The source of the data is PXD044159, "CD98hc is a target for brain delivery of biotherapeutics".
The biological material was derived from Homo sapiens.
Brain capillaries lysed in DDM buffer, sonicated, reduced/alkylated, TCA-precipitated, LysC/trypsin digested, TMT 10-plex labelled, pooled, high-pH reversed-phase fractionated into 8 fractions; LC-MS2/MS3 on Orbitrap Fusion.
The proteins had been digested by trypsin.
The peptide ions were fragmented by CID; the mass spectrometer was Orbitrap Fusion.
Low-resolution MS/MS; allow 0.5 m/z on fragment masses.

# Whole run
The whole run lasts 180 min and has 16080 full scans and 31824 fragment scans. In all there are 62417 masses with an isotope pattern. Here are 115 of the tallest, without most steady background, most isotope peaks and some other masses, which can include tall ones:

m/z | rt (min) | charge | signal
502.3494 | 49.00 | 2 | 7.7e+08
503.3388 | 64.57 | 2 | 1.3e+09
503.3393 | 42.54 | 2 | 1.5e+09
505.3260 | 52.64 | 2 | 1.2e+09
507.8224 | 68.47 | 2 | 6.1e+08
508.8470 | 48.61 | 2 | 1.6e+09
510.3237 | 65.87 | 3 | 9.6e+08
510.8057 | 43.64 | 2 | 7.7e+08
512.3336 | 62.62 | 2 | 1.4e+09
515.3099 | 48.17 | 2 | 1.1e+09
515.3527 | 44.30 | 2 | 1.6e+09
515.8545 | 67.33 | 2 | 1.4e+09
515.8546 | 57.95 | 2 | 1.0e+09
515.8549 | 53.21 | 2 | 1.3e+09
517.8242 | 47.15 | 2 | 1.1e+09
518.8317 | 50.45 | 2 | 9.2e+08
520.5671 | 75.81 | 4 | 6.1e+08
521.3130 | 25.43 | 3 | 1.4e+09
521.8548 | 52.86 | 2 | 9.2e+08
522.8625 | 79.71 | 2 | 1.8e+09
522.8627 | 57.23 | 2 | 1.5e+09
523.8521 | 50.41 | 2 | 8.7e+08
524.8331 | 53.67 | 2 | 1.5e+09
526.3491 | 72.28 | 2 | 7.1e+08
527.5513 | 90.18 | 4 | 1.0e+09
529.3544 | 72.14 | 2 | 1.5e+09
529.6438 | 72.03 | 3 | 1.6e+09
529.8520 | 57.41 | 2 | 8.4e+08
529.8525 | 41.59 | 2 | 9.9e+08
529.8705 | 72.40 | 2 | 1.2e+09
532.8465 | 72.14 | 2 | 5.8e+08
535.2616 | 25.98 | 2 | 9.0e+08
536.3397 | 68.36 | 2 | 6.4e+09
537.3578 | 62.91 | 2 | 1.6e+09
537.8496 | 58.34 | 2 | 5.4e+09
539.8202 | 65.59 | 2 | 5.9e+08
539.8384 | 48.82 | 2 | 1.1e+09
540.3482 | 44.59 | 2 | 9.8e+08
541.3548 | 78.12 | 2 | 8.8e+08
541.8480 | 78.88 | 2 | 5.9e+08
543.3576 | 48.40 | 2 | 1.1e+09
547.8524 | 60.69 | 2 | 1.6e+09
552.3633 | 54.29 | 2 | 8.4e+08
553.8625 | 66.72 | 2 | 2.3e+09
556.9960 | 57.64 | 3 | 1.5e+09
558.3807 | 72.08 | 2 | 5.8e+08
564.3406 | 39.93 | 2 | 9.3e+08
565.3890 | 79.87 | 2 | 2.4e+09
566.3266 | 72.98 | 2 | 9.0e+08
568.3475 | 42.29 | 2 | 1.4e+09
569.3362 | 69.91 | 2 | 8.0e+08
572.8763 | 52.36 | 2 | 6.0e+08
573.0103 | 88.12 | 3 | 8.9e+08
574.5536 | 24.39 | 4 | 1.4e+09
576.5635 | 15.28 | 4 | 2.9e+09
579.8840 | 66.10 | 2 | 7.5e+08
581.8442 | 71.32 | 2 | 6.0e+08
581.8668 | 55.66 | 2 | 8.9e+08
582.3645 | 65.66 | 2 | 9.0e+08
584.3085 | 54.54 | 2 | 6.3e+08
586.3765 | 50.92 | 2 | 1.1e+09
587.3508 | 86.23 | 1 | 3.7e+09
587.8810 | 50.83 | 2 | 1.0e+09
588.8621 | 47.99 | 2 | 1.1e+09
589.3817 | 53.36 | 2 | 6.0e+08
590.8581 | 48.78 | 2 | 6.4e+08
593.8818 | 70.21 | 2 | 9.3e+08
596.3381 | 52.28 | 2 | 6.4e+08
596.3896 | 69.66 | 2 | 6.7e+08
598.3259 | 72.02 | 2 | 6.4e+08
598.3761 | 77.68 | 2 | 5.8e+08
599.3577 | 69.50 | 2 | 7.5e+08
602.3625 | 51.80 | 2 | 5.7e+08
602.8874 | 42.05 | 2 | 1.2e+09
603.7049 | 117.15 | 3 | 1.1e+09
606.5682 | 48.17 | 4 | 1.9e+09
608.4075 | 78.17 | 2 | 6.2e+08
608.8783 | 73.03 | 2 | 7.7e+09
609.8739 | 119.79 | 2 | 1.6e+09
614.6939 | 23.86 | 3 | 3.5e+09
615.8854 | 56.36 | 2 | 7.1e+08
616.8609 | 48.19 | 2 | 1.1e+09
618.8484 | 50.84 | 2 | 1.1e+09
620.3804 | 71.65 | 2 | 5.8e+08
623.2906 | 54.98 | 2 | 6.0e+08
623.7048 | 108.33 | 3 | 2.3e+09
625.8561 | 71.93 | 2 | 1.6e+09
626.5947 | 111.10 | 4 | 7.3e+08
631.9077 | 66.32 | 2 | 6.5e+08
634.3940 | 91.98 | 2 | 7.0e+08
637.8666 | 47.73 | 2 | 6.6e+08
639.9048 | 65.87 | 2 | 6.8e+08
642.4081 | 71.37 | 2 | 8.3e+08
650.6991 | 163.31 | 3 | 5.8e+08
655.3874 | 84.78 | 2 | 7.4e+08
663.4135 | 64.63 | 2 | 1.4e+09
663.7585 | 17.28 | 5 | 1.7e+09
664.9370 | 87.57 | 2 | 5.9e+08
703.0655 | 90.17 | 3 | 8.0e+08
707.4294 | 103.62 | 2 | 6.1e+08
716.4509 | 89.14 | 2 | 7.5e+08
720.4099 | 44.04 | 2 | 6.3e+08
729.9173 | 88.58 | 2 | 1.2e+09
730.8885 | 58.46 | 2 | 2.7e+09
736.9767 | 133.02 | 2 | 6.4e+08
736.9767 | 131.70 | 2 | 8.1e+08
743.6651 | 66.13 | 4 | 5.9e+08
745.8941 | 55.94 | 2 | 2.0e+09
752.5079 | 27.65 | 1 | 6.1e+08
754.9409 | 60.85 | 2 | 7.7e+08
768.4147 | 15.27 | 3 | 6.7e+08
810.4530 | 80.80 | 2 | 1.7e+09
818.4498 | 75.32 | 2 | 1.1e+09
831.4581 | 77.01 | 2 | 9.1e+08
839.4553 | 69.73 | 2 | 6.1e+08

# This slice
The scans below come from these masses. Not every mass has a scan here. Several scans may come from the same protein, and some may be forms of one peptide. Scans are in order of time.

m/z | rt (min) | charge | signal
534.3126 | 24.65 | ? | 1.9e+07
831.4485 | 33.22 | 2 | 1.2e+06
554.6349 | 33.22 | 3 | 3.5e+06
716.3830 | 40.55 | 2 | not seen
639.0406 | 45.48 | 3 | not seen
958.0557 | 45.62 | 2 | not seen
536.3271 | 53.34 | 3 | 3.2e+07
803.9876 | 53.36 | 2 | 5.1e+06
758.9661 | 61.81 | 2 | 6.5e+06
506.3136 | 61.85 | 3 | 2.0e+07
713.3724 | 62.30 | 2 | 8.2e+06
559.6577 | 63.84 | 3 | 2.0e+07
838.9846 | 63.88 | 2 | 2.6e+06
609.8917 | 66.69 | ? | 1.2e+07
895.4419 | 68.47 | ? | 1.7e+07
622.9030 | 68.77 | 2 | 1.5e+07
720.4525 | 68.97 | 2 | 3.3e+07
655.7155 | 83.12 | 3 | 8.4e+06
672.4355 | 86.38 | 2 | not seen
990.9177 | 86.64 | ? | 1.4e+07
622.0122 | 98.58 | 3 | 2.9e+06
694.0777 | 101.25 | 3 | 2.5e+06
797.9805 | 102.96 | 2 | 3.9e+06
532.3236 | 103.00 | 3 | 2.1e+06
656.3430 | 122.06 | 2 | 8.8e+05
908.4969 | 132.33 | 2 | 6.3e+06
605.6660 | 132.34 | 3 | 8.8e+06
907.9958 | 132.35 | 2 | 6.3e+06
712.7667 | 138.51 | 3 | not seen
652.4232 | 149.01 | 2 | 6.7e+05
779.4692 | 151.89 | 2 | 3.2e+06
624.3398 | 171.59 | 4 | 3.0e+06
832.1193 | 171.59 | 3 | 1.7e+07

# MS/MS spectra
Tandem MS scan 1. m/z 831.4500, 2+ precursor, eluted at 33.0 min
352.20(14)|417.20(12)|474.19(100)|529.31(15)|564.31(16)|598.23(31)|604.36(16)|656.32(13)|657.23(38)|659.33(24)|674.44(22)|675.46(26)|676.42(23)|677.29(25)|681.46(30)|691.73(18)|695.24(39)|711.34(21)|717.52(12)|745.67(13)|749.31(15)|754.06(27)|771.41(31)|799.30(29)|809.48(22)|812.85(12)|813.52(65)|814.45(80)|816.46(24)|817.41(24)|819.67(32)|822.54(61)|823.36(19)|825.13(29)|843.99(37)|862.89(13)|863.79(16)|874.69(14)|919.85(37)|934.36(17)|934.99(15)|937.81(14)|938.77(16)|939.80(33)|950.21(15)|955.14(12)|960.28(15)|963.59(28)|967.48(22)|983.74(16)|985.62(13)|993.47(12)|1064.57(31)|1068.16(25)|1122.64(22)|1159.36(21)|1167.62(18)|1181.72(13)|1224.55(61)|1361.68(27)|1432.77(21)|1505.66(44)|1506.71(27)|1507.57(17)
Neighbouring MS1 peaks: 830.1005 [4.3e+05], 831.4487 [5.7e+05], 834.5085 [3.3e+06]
Peptide call: (+229.16)-AHC(+57.02)IQQMTSK(+229.16)
Assignment confidence: 99%
Peak labels: 564.31 y3, 695.24 y4, 823.36 y5, 1064.57 y7, 1224.55 y8, 1361.68 y9, 681.46 y9^2, 598.23 b3, 711.34 b4, 967.48 b6, 677.29 y4-18, 822.54 parent-18^2

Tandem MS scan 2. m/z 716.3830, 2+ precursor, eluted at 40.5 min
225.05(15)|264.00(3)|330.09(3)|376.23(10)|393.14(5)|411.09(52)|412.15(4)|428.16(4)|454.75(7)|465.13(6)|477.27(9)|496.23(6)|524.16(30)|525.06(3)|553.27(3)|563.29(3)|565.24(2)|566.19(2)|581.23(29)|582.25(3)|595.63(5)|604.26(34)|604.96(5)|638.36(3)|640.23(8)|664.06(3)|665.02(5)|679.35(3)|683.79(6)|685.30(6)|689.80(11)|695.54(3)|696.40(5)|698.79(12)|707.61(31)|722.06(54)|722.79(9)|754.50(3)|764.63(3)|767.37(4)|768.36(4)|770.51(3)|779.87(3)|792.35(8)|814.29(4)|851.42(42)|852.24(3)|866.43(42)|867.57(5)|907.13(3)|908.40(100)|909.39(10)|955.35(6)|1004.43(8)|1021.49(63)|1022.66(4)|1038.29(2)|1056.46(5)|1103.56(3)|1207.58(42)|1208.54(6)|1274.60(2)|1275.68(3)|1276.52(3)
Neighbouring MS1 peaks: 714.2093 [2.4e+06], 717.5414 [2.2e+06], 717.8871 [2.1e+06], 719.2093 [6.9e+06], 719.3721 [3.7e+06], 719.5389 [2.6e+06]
Peptide call: SHWLGPNYTK(+229.16)
Assignment confidence: 99%
Peak labels: 376.23 y1, 477.27 y2, 640.23 y3, 754.50 y4, 851.42 y5, 908.40 y6, 454.75 y6^2, 1021.49 y7, 1207.58 y8, 604.26 y8^2, 225.05 b2, 411.09 b3, 524.16 b4, 581.23 b5, 792.35 b7, 955.35 b8, 1056.46 b9, 1004.43 y7-17, 393.14 b3-18, 563.29 b5-18, 496.23 a4, 553.27 a5, 707.61 parent-18^2, 412.15 b3 M+1, 525.06 b4 M+1, 582.25 b5 M+1, 852.24 y5 M+1, 909.39 y6 M+1, 1022.66 y7 M+1, 1208.54 y8 M+1

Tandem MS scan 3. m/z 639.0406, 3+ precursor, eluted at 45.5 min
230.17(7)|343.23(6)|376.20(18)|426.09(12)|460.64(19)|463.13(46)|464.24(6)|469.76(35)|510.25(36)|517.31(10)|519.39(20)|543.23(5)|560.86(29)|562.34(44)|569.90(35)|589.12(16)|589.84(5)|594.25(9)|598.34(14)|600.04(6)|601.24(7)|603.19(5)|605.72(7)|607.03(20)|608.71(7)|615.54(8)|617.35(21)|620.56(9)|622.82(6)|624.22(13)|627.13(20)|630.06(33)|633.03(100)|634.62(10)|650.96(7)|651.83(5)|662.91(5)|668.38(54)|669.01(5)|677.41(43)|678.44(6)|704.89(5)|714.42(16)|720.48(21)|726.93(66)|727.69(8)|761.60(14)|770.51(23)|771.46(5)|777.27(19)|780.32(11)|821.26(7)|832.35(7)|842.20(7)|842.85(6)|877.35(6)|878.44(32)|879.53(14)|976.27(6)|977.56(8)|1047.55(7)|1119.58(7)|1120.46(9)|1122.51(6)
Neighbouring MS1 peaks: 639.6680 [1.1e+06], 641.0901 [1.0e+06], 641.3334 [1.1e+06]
Peptide call: (+229.16)-ITAAQHSVTGSAVSK(+229.16)
Assignment confidence: 99%
Peak labels: 376.20 y1, 463.13 y2, 562.34 y3, 720.48 y5, 777.27 y6, 878.44 y7, 977.56 y8, 601.24 y10^2, 343.23 b1, 714.42 b5, 469.76 b7^2, 519.39 b8^2, 569.90 b9^2, 598.34 b10^2, 677.41 b12^2, 726.93 b13^2, 770.51 b14^2, 1047.55 y9-17, 460.64 b7-18^2, 510.25 b8-18^2, 560.86 b9-18^2, 668.38 b12-18^2, 761.60 b14-18^2, 426.09 b6^2 or b2-18, 464.24 y2 M+1, 879.53 y7 M+1

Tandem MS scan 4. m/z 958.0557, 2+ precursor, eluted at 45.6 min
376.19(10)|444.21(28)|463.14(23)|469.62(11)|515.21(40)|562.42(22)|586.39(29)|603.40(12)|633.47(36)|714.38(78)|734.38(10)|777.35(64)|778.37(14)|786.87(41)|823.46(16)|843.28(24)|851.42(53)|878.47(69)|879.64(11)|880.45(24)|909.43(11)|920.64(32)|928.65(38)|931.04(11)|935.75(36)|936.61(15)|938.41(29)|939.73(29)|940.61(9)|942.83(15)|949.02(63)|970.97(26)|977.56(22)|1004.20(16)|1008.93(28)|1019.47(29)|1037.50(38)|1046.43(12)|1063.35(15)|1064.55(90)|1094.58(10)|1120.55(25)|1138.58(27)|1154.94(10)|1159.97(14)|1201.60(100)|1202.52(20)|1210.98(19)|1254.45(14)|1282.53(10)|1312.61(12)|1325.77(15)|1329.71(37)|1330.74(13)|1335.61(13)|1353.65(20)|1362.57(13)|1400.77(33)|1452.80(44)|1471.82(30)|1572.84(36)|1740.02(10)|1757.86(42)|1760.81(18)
Same neutral mass as scan 3, in a different charge state and at about the same time. Shared peaks include scan 3's b5, y1, y2, y3, y6, y7 and y8.
Peptide call: (+229.16)-ITAAQHSVTGSAVSK(+229.16)
Assignment confidence: 99%
Peak labels: 376.19 y1, 463.14 y2, 562.42 y3, 633.47 y4, 777.35 y6, 878.47 y7, 977.56 y8, 1064.55 y9, 1201.60 y10, 1329.71 y11, 1400.77 y12, 1471.82 y13, 1572.84 y14, 786.87 y14^2, 444.21 b2, 515.21 b3, 586.39 b4, 714.38 b5, 851.42 b6, 938.41 b7, 1037.50 b8, 1138.58 b9, 1282.53 b11, 1353.65 b12, 1452.80 b13, 1312.61 y11-17, 1019.47 b8-18, 1120.55 b9-18, 1335.61 b12-18, 823.46 a6, 949.02 parent-18^2, 778.37 y6 M+1, 879.64 y7 M+1, 1202.52 y10 M+1, 1330.74 y11 M+1

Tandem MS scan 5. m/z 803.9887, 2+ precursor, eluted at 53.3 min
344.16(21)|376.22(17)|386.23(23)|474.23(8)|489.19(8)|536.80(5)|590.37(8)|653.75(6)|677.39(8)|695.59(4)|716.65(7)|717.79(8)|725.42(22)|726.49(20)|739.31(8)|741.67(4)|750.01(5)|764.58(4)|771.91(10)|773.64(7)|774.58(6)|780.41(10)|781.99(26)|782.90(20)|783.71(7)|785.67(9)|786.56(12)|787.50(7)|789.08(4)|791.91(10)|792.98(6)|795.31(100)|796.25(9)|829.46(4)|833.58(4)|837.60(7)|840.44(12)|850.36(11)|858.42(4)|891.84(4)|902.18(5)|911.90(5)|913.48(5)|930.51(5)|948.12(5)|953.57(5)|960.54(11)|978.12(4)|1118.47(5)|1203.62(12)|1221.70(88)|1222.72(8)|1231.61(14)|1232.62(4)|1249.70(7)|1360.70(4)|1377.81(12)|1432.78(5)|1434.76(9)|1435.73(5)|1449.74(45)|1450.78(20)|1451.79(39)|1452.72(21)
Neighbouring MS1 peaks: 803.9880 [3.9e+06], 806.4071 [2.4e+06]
Peptide call: (+229.16)-RPGNIYSTLK(+229.16)
Assignment confidence: 99%
Peak labels: 376.22 y1, 489.19 y2, 590.37 y3, 677.39 y4, 840.44 y5, 953.57 y6, 1221.70 y9, 386.23 b1, 930.51 b6, 1118.47 b8, 1231.61 b9, 913.48 b6-17, 1203.62 y9-18 or a9, 795.31 parent-18^2, 1222.72 y9 M+1, 1232.62 b9 M+1

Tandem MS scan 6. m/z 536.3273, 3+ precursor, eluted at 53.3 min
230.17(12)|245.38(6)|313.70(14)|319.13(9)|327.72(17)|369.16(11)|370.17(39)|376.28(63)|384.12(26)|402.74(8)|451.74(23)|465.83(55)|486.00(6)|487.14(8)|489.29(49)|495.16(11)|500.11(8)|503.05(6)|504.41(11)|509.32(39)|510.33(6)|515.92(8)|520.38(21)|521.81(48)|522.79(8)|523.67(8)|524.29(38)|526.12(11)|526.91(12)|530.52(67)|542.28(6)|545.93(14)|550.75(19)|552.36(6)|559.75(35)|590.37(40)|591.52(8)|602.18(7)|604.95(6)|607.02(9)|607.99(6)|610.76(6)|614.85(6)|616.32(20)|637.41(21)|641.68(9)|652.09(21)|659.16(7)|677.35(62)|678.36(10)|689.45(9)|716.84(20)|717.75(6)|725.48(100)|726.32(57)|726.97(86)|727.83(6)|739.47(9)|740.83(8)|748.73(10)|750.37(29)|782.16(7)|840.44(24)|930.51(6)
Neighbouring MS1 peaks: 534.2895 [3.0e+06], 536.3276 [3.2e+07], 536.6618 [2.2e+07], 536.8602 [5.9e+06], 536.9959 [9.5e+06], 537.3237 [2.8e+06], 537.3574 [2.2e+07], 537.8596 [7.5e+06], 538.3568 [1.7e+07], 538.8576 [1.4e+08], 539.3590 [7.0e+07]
Same neutral mass as scan 5, at another charge and at about the same time. Shared peaks include that scan's b6, y1, y2, y3, y4 and y5.
Peptide call: (+229.16)-RPGNIYSTLK(+229.16)
Assignment confidence: 99%
Peak labels: 376.28 y1, 489.29 y2, 590.37 y3, 677.35 y4, 840.44 y5, 327.72 b4^2, 384.12 b5^2, 930.51 b6, 465.83 b6^2, 509.32 b7^2, 559.75 b8^2, 616.32 b9^2, 637.41 b4-17, 750.37 b5-17, 550.75 b8-18^2, 530.52 parent-18^3, 591.52 y3 M+1, 678.36 y4 M+1

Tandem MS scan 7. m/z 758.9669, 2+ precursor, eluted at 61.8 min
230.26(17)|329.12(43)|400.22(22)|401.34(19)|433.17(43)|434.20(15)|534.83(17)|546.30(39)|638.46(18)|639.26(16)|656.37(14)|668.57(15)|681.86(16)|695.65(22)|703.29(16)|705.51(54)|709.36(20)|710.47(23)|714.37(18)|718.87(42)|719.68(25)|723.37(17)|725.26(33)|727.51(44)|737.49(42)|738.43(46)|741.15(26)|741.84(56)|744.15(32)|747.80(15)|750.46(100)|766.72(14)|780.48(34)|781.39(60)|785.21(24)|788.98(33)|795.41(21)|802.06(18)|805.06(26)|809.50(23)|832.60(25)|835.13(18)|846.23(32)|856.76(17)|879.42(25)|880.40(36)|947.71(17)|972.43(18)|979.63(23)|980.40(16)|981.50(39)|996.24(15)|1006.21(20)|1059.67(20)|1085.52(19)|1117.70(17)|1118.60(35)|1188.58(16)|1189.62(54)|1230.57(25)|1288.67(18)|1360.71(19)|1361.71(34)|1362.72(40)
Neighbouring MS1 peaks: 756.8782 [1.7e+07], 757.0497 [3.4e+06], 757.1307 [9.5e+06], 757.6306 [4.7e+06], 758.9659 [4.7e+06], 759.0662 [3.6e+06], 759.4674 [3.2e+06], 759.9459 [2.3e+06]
Peptide call: (+229.16)-VAHTVAYLGK(+229.16)
Assignment confidence: 99%
Peak labels: 433.17 y2, 546.30 y3, 709.36 y4, 780.48 y5, 879.42 y6, 1117.70 y8, 1188.58 y9, 329.12 b1, 400.22 b2, 737.49 b5, 434.20 y2 M+1

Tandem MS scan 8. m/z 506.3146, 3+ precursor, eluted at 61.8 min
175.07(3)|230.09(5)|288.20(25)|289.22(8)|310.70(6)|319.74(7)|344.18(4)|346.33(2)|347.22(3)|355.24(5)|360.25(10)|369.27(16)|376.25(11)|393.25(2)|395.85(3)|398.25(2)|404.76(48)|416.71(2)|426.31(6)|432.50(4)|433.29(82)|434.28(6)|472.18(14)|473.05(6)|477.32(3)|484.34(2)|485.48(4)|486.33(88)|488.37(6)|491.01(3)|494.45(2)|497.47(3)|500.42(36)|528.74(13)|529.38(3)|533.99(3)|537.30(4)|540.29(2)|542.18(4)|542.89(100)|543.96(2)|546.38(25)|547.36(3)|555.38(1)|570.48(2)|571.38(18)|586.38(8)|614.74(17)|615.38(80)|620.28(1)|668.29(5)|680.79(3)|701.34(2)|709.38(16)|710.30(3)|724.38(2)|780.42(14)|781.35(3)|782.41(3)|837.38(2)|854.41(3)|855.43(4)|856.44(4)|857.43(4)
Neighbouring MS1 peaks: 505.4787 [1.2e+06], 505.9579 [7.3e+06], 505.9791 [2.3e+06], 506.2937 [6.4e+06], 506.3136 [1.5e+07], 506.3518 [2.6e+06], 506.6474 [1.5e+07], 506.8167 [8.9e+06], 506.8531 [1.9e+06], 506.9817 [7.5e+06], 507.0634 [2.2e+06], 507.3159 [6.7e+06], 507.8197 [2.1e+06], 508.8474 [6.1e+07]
Same neutral mass as scan 7, in a different charge state and at about the same time. Recurring here: that scan's y2, y3, y4 and y5.
Peptide call: (+229.16)-VAHTVAYLGK(+229.16)
Assignment confidence: 99%
Peak labels: 376.25 y1, 433.29 y2, 546.38 y3, 709.38 y4, 780.42 y5, 537.30 b3, 369.27 b5^2, 404.76 b6^2, 486.33 b7^2, 542.89 b8^2, 571.38 b9^2, 529.38 y3-17, 360.25 b5-18^2, 500.42 parent-18^3, 434.28 y2 M+1, 547.36 y3 M+1, 710.30 y4 M+1, 781.35 y5 M+1

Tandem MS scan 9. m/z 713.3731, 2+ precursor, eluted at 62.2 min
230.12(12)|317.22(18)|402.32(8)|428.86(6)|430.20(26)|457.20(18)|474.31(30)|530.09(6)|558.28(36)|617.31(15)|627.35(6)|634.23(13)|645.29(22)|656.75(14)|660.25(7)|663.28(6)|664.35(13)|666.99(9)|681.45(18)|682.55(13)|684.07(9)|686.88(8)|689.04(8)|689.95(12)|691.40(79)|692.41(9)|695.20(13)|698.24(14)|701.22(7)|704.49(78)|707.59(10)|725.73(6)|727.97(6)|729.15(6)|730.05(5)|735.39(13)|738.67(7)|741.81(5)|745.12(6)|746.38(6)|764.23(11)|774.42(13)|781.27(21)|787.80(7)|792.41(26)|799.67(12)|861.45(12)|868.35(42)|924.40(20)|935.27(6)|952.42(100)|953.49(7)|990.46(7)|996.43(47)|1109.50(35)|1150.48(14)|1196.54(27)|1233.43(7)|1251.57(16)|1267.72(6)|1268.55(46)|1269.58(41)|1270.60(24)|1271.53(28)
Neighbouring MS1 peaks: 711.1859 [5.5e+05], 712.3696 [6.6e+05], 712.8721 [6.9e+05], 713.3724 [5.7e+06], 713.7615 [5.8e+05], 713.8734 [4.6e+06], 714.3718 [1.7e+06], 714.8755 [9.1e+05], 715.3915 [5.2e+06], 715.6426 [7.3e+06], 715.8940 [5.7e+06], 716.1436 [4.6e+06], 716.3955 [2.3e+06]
Peptide call: (+229.16)-SLQSFC(+57.02)PTTR
Assignment confidence: 99%
Peak labels: 474.31 y4, 634.23 y5, 781.27 y6, 868.35 y7, 996.43 y8, 1109.50 y9, 317.22 b1, 430.20 b2, 558.28 b3, 645.29 b4, 792.41 b5, 952.42 b6, 1150.48 b8, 1251.57 b9, 457.20 y4-17, 627.35 b4-18, 774.42 b5-18, 935.27 b6-17, 1233.43 b9-18, 402.32 a2, 617.31 a4, 924.40 a6, 704.49 parent-18^2, 953.49 b6 M+1

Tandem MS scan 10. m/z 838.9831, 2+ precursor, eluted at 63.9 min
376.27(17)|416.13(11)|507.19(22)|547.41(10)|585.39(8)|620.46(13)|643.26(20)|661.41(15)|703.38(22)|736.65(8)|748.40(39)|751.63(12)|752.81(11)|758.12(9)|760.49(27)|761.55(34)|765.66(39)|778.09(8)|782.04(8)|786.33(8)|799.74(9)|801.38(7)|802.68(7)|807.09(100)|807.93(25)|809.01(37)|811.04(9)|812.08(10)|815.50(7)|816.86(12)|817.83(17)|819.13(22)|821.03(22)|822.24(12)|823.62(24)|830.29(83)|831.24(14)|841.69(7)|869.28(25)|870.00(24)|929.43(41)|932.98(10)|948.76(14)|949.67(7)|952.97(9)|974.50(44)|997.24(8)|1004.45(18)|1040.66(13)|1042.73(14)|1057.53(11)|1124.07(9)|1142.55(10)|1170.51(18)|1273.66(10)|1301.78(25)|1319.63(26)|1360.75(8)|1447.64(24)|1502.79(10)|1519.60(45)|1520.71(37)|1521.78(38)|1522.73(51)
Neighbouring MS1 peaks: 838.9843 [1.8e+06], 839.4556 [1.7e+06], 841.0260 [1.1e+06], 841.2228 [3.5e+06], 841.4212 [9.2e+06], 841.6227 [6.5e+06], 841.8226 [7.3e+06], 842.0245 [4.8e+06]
Peptide call: (+229.16)-SVMRPEQIMK(+229.16)
Assignment confidence: 99%
Peak labels: 376.27 y1, 507.19 y2, 620.46 y3, 748.40 y4, 974.50 y6, 1360.75 y9, 416.13 b2, 547.41 b3, 703.38 b4, 929.43 b6, 1057.53 b7, 1170.51 b8, 1301.78 b9, 1273.66 a9, 830.29 parent-18^2

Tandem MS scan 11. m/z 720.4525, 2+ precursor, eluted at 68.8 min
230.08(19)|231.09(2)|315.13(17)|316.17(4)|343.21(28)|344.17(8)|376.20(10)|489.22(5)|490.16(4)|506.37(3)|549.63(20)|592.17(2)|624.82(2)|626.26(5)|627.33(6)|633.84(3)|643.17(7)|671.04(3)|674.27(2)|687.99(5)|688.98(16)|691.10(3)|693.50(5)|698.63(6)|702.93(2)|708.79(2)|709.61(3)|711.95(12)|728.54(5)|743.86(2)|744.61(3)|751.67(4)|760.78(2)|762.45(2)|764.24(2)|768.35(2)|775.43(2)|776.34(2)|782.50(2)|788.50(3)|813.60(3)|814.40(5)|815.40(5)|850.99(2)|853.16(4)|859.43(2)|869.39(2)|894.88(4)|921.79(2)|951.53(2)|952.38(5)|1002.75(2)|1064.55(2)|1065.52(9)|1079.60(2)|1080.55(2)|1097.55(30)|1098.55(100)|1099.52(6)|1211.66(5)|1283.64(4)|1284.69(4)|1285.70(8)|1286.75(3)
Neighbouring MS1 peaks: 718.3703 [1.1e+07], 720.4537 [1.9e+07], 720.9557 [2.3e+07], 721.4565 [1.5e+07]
Peptide call: (+229.16)-IPSVSTHIK(+229.16)
Assignment confidence: 95%
Peak labels: 376.20 y1, 489.22 y2, 1097.55 y8, 549.63 y8^2, 343.21 b1, 951.53 b7, 1064.55 b8, 1079.60 y8-18, 1080.55 y8-17, 315.13 a1

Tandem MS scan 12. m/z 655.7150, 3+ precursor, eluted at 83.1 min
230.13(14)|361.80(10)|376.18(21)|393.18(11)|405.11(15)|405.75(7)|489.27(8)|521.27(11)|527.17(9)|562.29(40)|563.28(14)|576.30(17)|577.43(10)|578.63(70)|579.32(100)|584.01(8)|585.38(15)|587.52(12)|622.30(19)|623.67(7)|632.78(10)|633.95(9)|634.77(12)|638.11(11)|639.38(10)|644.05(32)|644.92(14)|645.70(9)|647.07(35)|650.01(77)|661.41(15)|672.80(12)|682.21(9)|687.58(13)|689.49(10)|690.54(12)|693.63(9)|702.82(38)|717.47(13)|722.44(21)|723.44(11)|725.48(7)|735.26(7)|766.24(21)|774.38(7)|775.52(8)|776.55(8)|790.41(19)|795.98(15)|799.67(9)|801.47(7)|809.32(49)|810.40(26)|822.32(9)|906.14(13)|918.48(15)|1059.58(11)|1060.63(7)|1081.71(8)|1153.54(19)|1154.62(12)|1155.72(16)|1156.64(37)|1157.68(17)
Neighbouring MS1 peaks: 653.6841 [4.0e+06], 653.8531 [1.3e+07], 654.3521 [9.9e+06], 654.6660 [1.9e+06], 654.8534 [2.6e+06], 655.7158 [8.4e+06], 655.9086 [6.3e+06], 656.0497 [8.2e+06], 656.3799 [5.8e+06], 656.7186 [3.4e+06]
Peptide call: (+229.16)-GAGVAHSPPSTLVWK(+229.16)
Assignment confidence: 99%
Peak labels: 376.18 y1, 562.29 y2, 661.41 y3, 774.38 y4, 1059.58 y7, 1156.64 y8, 579.32 y8^2, 622.30 y9^2, 585.38 b5, 722.44 b6, 361.80 b6^2, 809.32 b7, 405.11 b7^2, 702.82 b13^2, 587.52 b11-18^2, 644.05 b12-18^2, 650.01 parent-18^3, 563.28 y2 M+1, 723.44 b6 M+1, 810.40 b7 M+1, 1060.63 y7 M+1, 1157.68 y8 M+1

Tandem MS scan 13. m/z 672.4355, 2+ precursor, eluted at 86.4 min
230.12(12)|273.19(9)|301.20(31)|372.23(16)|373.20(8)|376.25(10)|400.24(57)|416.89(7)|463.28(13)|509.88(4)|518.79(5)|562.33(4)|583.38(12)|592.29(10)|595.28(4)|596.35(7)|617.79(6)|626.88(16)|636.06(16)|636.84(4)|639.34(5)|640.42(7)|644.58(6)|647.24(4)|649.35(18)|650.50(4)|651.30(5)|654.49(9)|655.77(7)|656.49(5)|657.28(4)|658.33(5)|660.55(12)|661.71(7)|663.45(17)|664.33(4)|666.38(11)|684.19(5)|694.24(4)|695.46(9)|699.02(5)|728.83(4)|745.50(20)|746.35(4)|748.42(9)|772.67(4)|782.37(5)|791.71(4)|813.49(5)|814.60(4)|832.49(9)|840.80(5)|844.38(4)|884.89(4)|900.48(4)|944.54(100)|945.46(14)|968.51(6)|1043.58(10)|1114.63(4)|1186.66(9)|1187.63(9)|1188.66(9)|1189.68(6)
Peptide call: (+229.16)-AVPVVSVSK(+229.16)
Assignment confidence: 99%
Peak labels: 376.25 y1, 463.28 y2, 562.33 y3, 649.35 y4, 748.42 y5, 944.54 y7, 1043.58 y8, 301.20 b1, 400.24 b2, 596.35 b4, 695.46 b5, 782.37 b6, 968.51 b8, 273.19 a1, 372.23 a2, 663.45 parent-18^2, 650.50 y4 M+1, 945.46 y7 M+1

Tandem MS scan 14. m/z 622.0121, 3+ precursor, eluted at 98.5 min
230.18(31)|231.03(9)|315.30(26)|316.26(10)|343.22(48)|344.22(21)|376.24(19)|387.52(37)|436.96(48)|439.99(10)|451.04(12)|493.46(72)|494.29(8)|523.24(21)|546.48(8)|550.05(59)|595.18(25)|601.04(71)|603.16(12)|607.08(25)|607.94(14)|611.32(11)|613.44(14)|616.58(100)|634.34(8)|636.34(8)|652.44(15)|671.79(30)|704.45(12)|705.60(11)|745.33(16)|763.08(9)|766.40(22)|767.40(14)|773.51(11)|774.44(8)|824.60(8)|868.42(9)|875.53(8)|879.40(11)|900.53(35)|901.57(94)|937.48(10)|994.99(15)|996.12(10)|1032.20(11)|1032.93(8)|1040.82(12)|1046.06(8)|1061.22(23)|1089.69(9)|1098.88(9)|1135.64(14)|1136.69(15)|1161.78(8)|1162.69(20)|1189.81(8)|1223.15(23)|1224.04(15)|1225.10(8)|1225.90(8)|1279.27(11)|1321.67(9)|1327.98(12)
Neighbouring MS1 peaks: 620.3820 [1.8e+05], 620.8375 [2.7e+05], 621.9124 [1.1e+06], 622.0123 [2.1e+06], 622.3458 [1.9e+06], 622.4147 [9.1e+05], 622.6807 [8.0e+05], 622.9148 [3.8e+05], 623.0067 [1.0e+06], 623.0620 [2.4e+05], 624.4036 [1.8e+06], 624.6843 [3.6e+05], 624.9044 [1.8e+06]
Peptide call: (+229.16)-FQMHVLLNEM(+15.99)K(+229.16)
Assignment confidence: 99%
Peak labels: 376.24 y1, 523.24 y2, 652.44 y3, 766.40 y4, 879.40 y5, 546.48 y7^2, 636.34 b3, 773.51 b4, 387.52 b4^2, 436.96 b5^2, 493.46 b6^2, 550.05 b7^2, 607.08 b8^2, 634.34 y3-18, 745.33 b10^2 or a4

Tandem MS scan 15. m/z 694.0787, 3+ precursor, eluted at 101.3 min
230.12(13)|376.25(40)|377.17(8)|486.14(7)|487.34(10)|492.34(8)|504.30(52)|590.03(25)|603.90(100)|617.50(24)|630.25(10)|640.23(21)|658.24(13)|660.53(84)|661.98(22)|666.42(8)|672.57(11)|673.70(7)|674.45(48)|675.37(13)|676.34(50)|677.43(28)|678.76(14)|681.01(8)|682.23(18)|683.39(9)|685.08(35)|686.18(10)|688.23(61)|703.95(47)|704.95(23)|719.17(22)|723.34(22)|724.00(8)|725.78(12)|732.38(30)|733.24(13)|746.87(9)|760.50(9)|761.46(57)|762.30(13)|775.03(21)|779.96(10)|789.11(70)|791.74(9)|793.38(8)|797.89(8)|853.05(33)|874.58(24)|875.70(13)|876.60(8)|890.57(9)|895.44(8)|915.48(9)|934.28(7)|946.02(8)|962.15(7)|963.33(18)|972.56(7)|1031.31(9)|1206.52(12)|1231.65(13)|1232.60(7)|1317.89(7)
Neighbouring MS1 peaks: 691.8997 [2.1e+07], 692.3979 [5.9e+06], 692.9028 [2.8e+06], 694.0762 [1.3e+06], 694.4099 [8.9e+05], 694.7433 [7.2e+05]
Peptide call: (+229.16)-RLESLSYQLSGLQK(+229.16)
Assignment confidence: 99%
Peak labels: 376.25 y1, 504.30 y2, 617.50 y3, 674.45 y4, 761.46 y5, 874.58 y6, 791.74 y12^2, 915.48 b6, 1206.52 b8, 603.90 b8^2, 660.53 b9^2, 703.95 b10^2, 732.38 b11^2, 789.11 b12^2, 853.05 b13^2, 487.34 y2-17, 779.96 b12-18^2, 688.23 parent-18^3, 377.17 y1 M+1, 675.37 y4 M+1, 762.30 y5 M+1, 875.70 y6 M+1

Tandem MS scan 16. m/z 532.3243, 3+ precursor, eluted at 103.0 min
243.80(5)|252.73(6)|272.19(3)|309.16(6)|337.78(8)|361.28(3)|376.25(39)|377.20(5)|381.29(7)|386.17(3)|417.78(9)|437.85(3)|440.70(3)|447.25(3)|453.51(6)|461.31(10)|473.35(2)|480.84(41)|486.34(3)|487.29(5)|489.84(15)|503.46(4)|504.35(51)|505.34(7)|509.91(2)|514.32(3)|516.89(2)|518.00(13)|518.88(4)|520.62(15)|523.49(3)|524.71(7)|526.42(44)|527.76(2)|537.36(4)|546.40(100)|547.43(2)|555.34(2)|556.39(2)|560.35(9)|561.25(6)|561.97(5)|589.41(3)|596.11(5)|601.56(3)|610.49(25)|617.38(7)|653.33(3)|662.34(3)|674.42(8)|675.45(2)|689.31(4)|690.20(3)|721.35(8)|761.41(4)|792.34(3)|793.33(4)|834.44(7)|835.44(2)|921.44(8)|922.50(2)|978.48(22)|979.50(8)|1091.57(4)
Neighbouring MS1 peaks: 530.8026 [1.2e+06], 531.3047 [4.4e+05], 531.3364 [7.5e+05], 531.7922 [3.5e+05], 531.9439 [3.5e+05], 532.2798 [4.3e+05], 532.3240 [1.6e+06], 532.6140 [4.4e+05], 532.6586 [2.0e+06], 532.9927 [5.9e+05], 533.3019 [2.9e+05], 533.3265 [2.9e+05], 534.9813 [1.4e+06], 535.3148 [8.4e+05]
Against scan 15, this peptide measures about 485.26 Da lighter. Shared peaks include scan 15's y1, y2, y3, y4 and y5. Moved by the same mass, divided by the ion's charge: scan 15's b8 to 721.35 (b4 here), b9^2 to 417.78 (b5^2 here), b10^2 to 461.31 (b6^2 here), b11^2 to 489.84 (b7^2 here), b12^2 to 546.40 (b8^2 here).
Peptide call: (+229.16)-LSYQLSGLQK(+229.16)
Assignment confidence: 99%
Peak labels: 376.25 y1, 504.35 y2, 617.38 y3, 674.42 y4, 761.41 y5, 381.29 y5^2, 437.85 y6^2, 721.35 b4, 834.44 b5, 417.78 b5^2, 921.44 b6, 461.31 b6^2, 978.48 b7, 489.84 b7^2, 1091.57 b8, 546.40 b8^2, 610.49 b9^2, 487.29 y2-17, 480.84 b7-18^2, 526.42 parent-18^3, 377.20 y1 M+1, 505.34 y2 M+1, 675.45 y4 M+1, 835.44 b5 M+1, 922.50 b6 M+1, 979.50 b7 M+1

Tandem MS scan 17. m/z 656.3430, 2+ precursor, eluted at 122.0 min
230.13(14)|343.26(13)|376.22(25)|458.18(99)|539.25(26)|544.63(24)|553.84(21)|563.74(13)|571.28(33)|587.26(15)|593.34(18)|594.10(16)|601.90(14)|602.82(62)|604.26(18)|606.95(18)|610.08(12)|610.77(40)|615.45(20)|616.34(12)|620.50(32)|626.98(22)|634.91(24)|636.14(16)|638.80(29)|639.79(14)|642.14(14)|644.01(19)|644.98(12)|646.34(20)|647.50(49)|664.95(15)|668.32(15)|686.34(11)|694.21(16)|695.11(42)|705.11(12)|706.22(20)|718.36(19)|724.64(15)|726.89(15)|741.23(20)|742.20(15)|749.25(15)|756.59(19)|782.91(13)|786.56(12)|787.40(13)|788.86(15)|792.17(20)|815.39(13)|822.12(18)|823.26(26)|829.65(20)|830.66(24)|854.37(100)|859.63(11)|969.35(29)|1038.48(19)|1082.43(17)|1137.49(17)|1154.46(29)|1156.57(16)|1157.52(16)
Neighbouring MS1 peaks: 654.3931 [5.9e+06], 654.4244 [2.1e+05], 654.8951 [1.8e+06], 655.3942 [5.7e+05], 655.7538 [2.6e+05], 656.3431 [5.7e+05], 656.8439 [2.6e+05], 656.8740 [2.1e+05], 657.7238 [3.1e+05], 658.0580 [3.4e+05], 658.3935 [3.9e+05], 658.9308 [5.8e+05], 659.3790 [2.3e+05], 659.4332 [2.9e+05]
Peptide call: (+229.16)-LDIFC(+57.02)C(+57.02)VR
Assignment confidence: 99%
Peak labels: 741.23 y5, 854.37 y6, 969.35 y7, 343.26 b1, 458.18 b2, 571.28 b3, 718.36 b4, 1038.48 b6, 1137.49 b7, 647.50 parent-18^2

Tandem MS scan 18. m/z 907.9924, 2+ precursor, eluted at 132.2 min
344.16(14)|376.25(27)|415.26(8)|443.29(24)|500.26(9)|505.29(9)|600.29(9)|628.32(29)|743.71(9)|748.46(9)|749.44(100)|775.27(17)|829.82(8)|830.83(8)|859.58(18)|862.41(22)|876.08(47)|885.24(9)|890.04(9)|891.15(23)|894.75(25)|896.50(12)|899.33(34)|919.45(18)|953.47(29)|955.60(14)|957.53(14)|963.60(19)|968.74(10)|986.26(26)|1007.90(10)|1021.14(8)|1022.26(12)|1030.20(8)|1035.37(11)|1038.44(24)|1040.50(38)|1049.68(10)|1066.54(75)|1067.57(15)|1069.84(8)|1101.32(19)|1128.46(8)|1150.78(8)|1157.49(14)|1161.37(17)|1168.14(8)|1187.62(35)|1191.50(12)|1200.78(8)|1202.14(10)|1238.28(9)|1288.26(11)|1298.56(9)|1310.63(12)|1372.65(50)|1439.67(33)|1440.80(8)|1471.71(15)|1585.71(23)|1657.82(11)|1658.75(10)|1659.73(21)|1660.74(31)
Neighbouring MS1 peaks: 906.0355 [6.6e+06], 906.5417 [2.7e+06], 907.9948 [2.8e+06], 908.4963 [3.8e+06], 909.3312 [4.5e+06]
Peptide call: (+229.16)-NVGQFSGFPFEK(+229.16)
Assignment confidence: 99%
Peak labels: 376.25 y1, 505.29 y2, 749.44 y4, 896.50 y5, 953.47 y6, 1040.50 y7, 1187.62 y8, 1372.65 y10, 1471.71 y11, 344.16 b1, 443.29 b2, 500.26 b3, 628.32 b4, 775.27 b5, 862.41 b6, 919.45 b7, 1066.54 b8, 1310.63 b10, 1439.67 b11, 415.26 a2, 600.29 a4, 899.33 parent-18^2, 1067.57 b8 M+1, 1440.80 b11 M+1

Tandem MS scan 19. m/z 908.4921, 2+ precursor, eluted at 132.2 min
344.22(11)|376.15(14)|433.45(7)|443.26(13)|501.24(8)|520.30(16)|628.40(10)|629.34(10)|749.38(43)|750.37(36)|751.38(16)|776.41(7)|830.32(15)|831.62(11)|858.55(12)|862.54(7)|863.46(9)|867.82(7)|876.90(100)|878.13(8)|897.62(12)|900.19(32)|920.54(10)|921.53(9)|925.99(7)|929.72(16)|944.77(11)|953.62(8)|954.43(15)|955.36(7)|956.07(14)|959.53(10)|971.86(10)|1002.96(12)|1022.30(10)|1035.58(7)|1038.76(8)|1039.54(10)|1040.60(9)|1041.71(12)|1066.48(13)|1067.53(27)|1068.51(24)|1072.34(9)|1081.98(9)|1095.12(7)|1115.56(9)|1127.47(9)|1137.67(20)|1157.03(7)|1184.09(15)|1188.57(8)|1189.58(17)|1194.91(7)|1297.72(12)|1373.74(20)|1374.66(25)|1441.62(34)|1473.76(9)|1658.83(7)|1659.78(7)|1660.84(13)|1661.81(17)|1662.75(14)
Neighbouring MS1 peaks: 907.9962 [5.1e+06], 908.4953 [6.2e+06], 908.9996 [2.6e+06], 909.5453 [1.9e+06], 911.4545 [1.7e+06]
Compared with scan 18, the neutral mass is about 1.00 Da heavier. The peaks in common include that scan's b1, b2, y1, y4 and y6.
Peptide call: (+229.16)-NVGQ(+0.98)FSGFPFEK(+229.16)
Assignment confidence: 75%
Other contenders: another sequence or form [25%]
Peak labels: 376.15 y1, 749.38 y4, 953.62 y6, 1373.74 y10, 344.22 b1, 443.26 b2, 629.34 b4, 776.41 b5, 863.46 b6, 920.54 b7, 1067.53 b8, 1039.54 a8

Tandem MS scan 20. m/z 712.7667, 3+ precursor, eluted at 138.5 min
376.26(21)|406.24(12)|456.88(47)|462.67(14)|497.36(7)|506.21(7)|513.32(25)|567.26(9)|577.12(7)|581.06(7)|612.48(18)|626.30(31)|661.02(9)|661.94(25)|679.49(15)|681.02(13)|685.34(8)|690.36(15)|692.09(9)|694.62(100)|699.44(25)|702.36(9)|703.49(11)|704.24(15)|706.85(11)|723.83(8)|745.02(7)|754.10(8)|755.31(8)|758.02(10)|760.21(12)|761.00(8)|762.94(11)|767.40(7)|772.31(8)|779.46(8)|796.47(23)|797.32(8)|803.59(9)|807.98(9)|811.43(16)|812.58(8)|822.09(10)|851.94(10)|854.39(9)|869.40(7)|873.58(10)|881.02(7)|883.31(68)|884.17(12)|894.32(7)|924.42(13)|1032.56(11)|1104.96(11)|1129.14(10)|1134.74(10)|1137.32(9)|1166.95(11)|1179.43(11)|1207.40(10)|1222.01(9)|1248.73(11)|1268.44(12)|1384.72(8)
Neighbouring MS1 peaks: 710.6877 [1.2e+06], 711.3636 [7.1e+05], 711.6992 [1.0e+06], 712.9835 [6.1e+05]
Peptide call: (+229.16)-SLPVQGLSETVGILHK(+229.16)
Assignment confidence: 99%
Peak labels: 376.26 y1, 513.32 y2, 796.47 y5, 692.09 y11^2, 811.43 b6, 924.42 b7, 506.21 b8^2, 699.44 b12^2, 881.02 b15^2, 779.46 y5-17, 497.36 b8-18^2, 612.48 b10-18^2, 661.94 b11-18^2, 690.36 b12-18^2, 803.59 b14-18^2, 626.30 y3 or b4, 706.85 parent-18^3, 797.32 y5 M+1

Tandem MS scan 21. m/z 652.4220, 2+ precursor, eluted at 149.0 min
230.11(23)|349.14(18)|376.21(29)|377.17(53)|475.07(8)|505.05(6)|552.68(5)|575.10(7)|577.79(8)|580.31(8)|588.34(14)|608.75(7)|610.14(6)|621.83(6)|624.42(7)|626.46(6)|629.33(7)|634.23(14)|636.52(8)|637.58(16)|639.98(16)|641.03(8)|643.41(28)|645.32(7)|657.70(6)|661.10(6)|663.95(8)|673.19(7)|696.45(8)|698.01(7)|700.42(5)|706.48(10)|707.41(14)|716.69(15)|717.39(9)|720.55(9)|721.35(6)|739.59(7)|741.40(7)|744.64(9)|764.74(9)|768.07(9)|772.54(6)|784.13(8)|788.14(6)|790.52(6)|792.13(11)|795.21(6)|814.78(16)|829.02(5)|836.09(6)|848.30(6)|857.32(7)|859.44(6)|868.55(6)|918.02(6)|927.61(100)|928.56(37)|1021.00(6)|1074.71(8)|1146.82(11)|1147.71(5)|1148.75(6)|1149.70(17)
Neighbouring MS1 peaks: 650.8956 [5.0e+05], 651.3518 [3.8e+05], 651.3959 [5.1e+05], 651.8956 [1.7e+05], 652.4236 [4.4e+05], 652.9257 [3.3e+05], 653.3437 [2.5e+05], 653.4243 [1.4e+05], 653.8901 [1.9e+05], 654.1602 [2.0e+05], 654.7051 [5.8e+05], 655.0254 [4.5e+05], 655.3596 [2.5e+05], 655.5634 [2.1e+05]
Peptide call: (+229.16)-FPLELVK(+229.16)
Assignment confidence: 98%
Peak labels: 376.21 y1, 588.34 y3, 717.39 y4, 927.61 y6, 377.17 b1, 700.42 y4-17, 349.14 a1, 643.41 parent-18^2

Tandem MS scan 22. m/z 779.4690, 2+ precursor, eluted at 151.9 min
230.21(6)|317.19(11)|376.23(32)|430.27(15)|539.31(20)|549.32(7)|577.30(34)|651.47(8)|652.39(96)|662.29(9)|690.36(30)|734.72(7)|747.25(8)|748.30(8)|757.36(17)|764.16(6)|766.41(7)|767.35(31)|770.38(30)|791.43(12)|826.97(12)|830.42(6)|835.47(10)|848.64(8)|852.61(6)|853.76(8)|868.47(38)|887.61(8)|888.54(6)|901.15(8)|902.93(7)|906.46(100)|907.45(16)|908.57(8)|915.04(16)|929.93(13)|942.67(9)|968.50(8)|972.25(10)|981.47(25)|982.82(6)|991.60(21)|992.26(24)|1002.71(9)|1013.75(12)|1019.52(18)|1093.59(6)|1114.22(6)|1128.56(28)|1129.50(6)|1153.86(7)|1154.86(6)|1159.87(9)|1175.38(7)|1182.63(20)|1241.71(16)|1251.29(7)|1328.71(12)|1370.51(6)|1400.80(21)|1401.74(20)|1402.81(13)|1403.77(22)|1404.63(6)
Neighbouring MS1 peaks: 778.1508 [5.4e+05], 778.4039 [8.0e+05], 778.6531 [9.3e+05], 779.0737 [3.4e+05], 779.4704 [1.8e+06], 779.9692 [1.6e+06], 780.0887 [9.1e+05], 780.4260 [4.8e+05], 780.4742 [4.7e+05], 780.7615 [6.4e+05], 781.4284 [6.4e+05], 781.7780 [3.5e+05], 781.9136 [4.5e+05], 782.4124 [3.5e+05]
Peptide call: (+229.16)-SLFLTDLYK(+229.16)
Assignment confidence: 99%
Peak labels: 376.23 y1, 539.31 y2, 652.39 y3, 767.35 y4, 868.47 y5, 981.47 y6, 1128.56 y7, 1241.71 y8, 317.19 b1, 430.27 b2, 577.30 b3, 690.36 b4, 791.43 b5, 906.46 b6, 1019.52 b7, 1182.63 b8, 549.32 a3, 991.60 a7, 770.38 parent-18^2, 907.45 b6 M+1, 1129.50 y7 M+1

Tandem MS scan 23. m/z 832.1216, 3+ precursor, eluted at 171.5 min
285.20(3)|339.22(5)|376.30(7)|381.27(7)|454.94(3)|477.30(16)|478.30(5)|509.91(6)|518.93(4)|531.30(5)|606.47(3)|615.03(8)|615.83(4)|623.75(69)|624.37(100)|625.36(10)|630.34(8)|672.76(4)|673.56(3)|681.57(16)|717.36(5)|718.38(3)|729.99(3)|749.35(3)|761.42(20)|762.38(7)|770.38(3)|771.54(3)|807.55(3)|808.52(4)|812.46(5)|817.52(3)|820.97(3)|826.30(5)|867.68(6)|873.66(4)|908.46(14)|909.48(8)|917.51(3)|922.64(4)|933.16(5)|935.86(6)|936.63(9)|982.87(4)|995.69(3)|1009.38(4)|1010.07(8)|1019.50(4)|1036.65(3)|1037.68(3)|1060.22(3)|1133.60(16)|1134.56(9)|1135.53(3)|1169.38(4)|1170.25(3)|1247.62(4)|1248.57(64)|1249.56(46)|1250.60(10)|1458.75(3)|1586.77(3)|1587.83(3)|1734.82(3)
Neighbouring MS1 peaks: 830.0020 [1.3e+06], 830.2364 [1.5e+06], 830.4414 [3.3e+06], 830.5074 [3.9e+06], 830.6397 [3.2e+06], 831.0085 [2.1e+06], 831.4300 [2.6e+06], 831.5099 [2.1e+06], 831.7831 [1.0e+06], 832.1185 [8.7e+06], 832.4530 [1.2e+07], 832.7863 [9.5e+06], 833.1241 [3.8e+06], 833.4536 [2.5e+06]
Peptide call: (+229.16)-GLMVSLSTDDPLQFHFTK(+229.16)
Assignment confidence: 99%
Peak labels: 376.30 y1, 477.30 y2, 624.37 y3, 761.42 y4, 381.27 y4^2, 908.46 y5, 1036.65 y6, 518.93 y6^2, 623.75 y8^2, 681.57 y9^2, 933.16 y14^2, 531.30 b3, 630.34 b4, 717.36 b5, 917.51 b7, 1133.60 b9, 1248.57 b10, 1458.75 b12, 1586.77 b13, 935.86 b15^2, 1060.22 b17^2, 1019.50 y6-17, 812.46 b6-18, 478.30 y2 M+1, 625.36 y3 M+1, 718.38 b5 M+1, 762.38 y4 M+1, 909.48 y5 M+1, 1037.68 y6 M+1, 1134.56 b9 M+1, 1249.56 b10 M+1, 1587.83 b13 M+1

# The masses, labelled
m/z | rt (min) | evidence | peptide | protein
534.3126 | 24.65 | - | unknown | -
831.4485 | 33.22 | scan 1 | (+229.16)-AHC(+57.02)IQQMTSK(+229.16) | SEPTIN5
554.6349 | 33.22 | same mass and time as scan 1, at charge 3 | (+229.16)-AHC(+57.02)IQQMTSK(+229.16) | SEPTIN5
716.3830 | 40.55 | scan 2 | SHWLGPNYTK(+229.16) | AMPD2
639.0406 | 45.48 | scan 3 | (+229.16)-ITAAQHSVTGSAVSK(+229.16) | PICALM
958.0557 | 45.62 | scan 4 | (+229.16)-ITAAQHSVTGSAVSK(+229.16) | PICALM
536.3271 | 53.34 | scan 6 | (+229.16)-RPGNIYSTLK(+229.16) | RFTN1
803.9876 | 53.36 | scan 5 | (+229.16)-RPGNIYSTLK(+229.16) | RFTN1
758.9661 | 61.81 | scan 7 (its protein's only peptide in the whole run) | (+229.16)-VAHTVAYLGK(+229.16) | PTGES (rests on one peptide)
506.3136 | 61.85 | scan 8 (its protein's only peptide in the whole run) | (+229.16)-VAHTVAYLGK(+229.16) | PTGES (rests on one peptide)
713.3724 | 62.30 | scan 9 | (+229.16)-SLQSFC(+57.02)PTTR | AMPD2
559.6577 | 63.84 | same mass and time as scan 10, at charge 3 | (+229.16)-SVMRPEQIMK(+229.16) | ATP6V0C
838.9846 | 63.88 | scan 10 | (+229.16)-SVMRPEQIMK(+229.16) | ATP6V0C
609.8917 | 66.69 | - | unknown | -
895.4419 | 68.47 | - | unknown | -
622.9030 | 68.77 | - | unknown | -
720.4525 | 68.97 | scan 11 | (+229.16)-IPSVSTHIK(+229.16) | NEFH
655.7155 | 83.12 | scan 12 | (+229.16)-GAGVAHSPPSTLVWK(+229.16) | LMNB2
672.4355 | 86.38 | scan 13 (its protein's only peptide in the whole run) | (+229.16)-AVPVVSVSK(+229.16) | KIT (rests on one peptide)
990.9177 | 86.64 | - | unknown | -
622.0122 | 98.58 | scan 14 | (+229.16)-FQMHVLLNEM(+15.99)K(+229.16) | AMPD2
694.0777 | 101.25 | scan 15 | (+229.16)-RLESLSYQLSGLQK(+229.16) | LMNB2
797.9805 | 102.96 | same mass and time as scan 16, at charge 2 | (+229.16)-LSYQLSGLQK(+229.16) | LMNB2
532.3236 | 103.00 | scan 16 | (+229.16)-LSYQLSGLQK(+229.16) | LMNB2
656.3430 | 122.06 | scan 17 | (+229.16)-LDIFC(+57.02)C(+57.02)VR | NPC1
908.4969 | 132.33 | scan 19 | (+229.16)-NVGQ(+0.98)FSGFPFEK(+229.16) (uncertain) | DEK, if the peptide is right
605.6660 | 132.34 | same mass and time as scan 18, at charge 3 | (+229.16)-NVGQFSGFPFEK(+229.16) | DEK
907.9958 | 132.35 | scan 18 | (+229.16)-NVGQFSGFPFEK(+229.16) | DEK
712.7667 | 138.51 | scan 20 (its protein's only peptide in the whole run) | (+229.16)-SLPVQGLSETVGILHK(+229.16) | GRAMD2B (rests on one peptide)
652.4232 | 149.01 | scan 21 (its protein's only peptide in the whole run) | (+229.16)-FPLELVK(+229.16) | AMIGO1 (rests on one peptide)
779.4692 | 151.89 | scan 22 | (+229.16)-SLFLTDLYK(+229.16) | SEPTIN5
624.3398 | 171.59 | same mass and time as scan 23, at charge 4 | (+229.16)-GLMVSLSTDDPLQFHFTK(+229.16) | AMPD2
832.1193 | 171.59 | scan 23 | (+229.16)-GLMVSLSTDDPLQFHFTK(+229.16) | AMPD2

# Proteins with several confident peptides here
- Scans 1 and 22: 2 peptides of Septin-5 (SEPTIN5, Q99719). These scans cover residues 63-71 and 309-318 of its 369 residues.
- Scans 2, 9, 14 and 23: 4 peptides of AMP deaminase 2 (AMPD2, Q01433). These scans cover residues 204-213, 332-342, 702-719 and 759-768 of its 825 residues.
- Scans 12, 15 and 16: 3 peptides of Lamin-B2 (LMNB2, Q03252). These scans cover residues 313-326 and 535-549 of its 620 residues.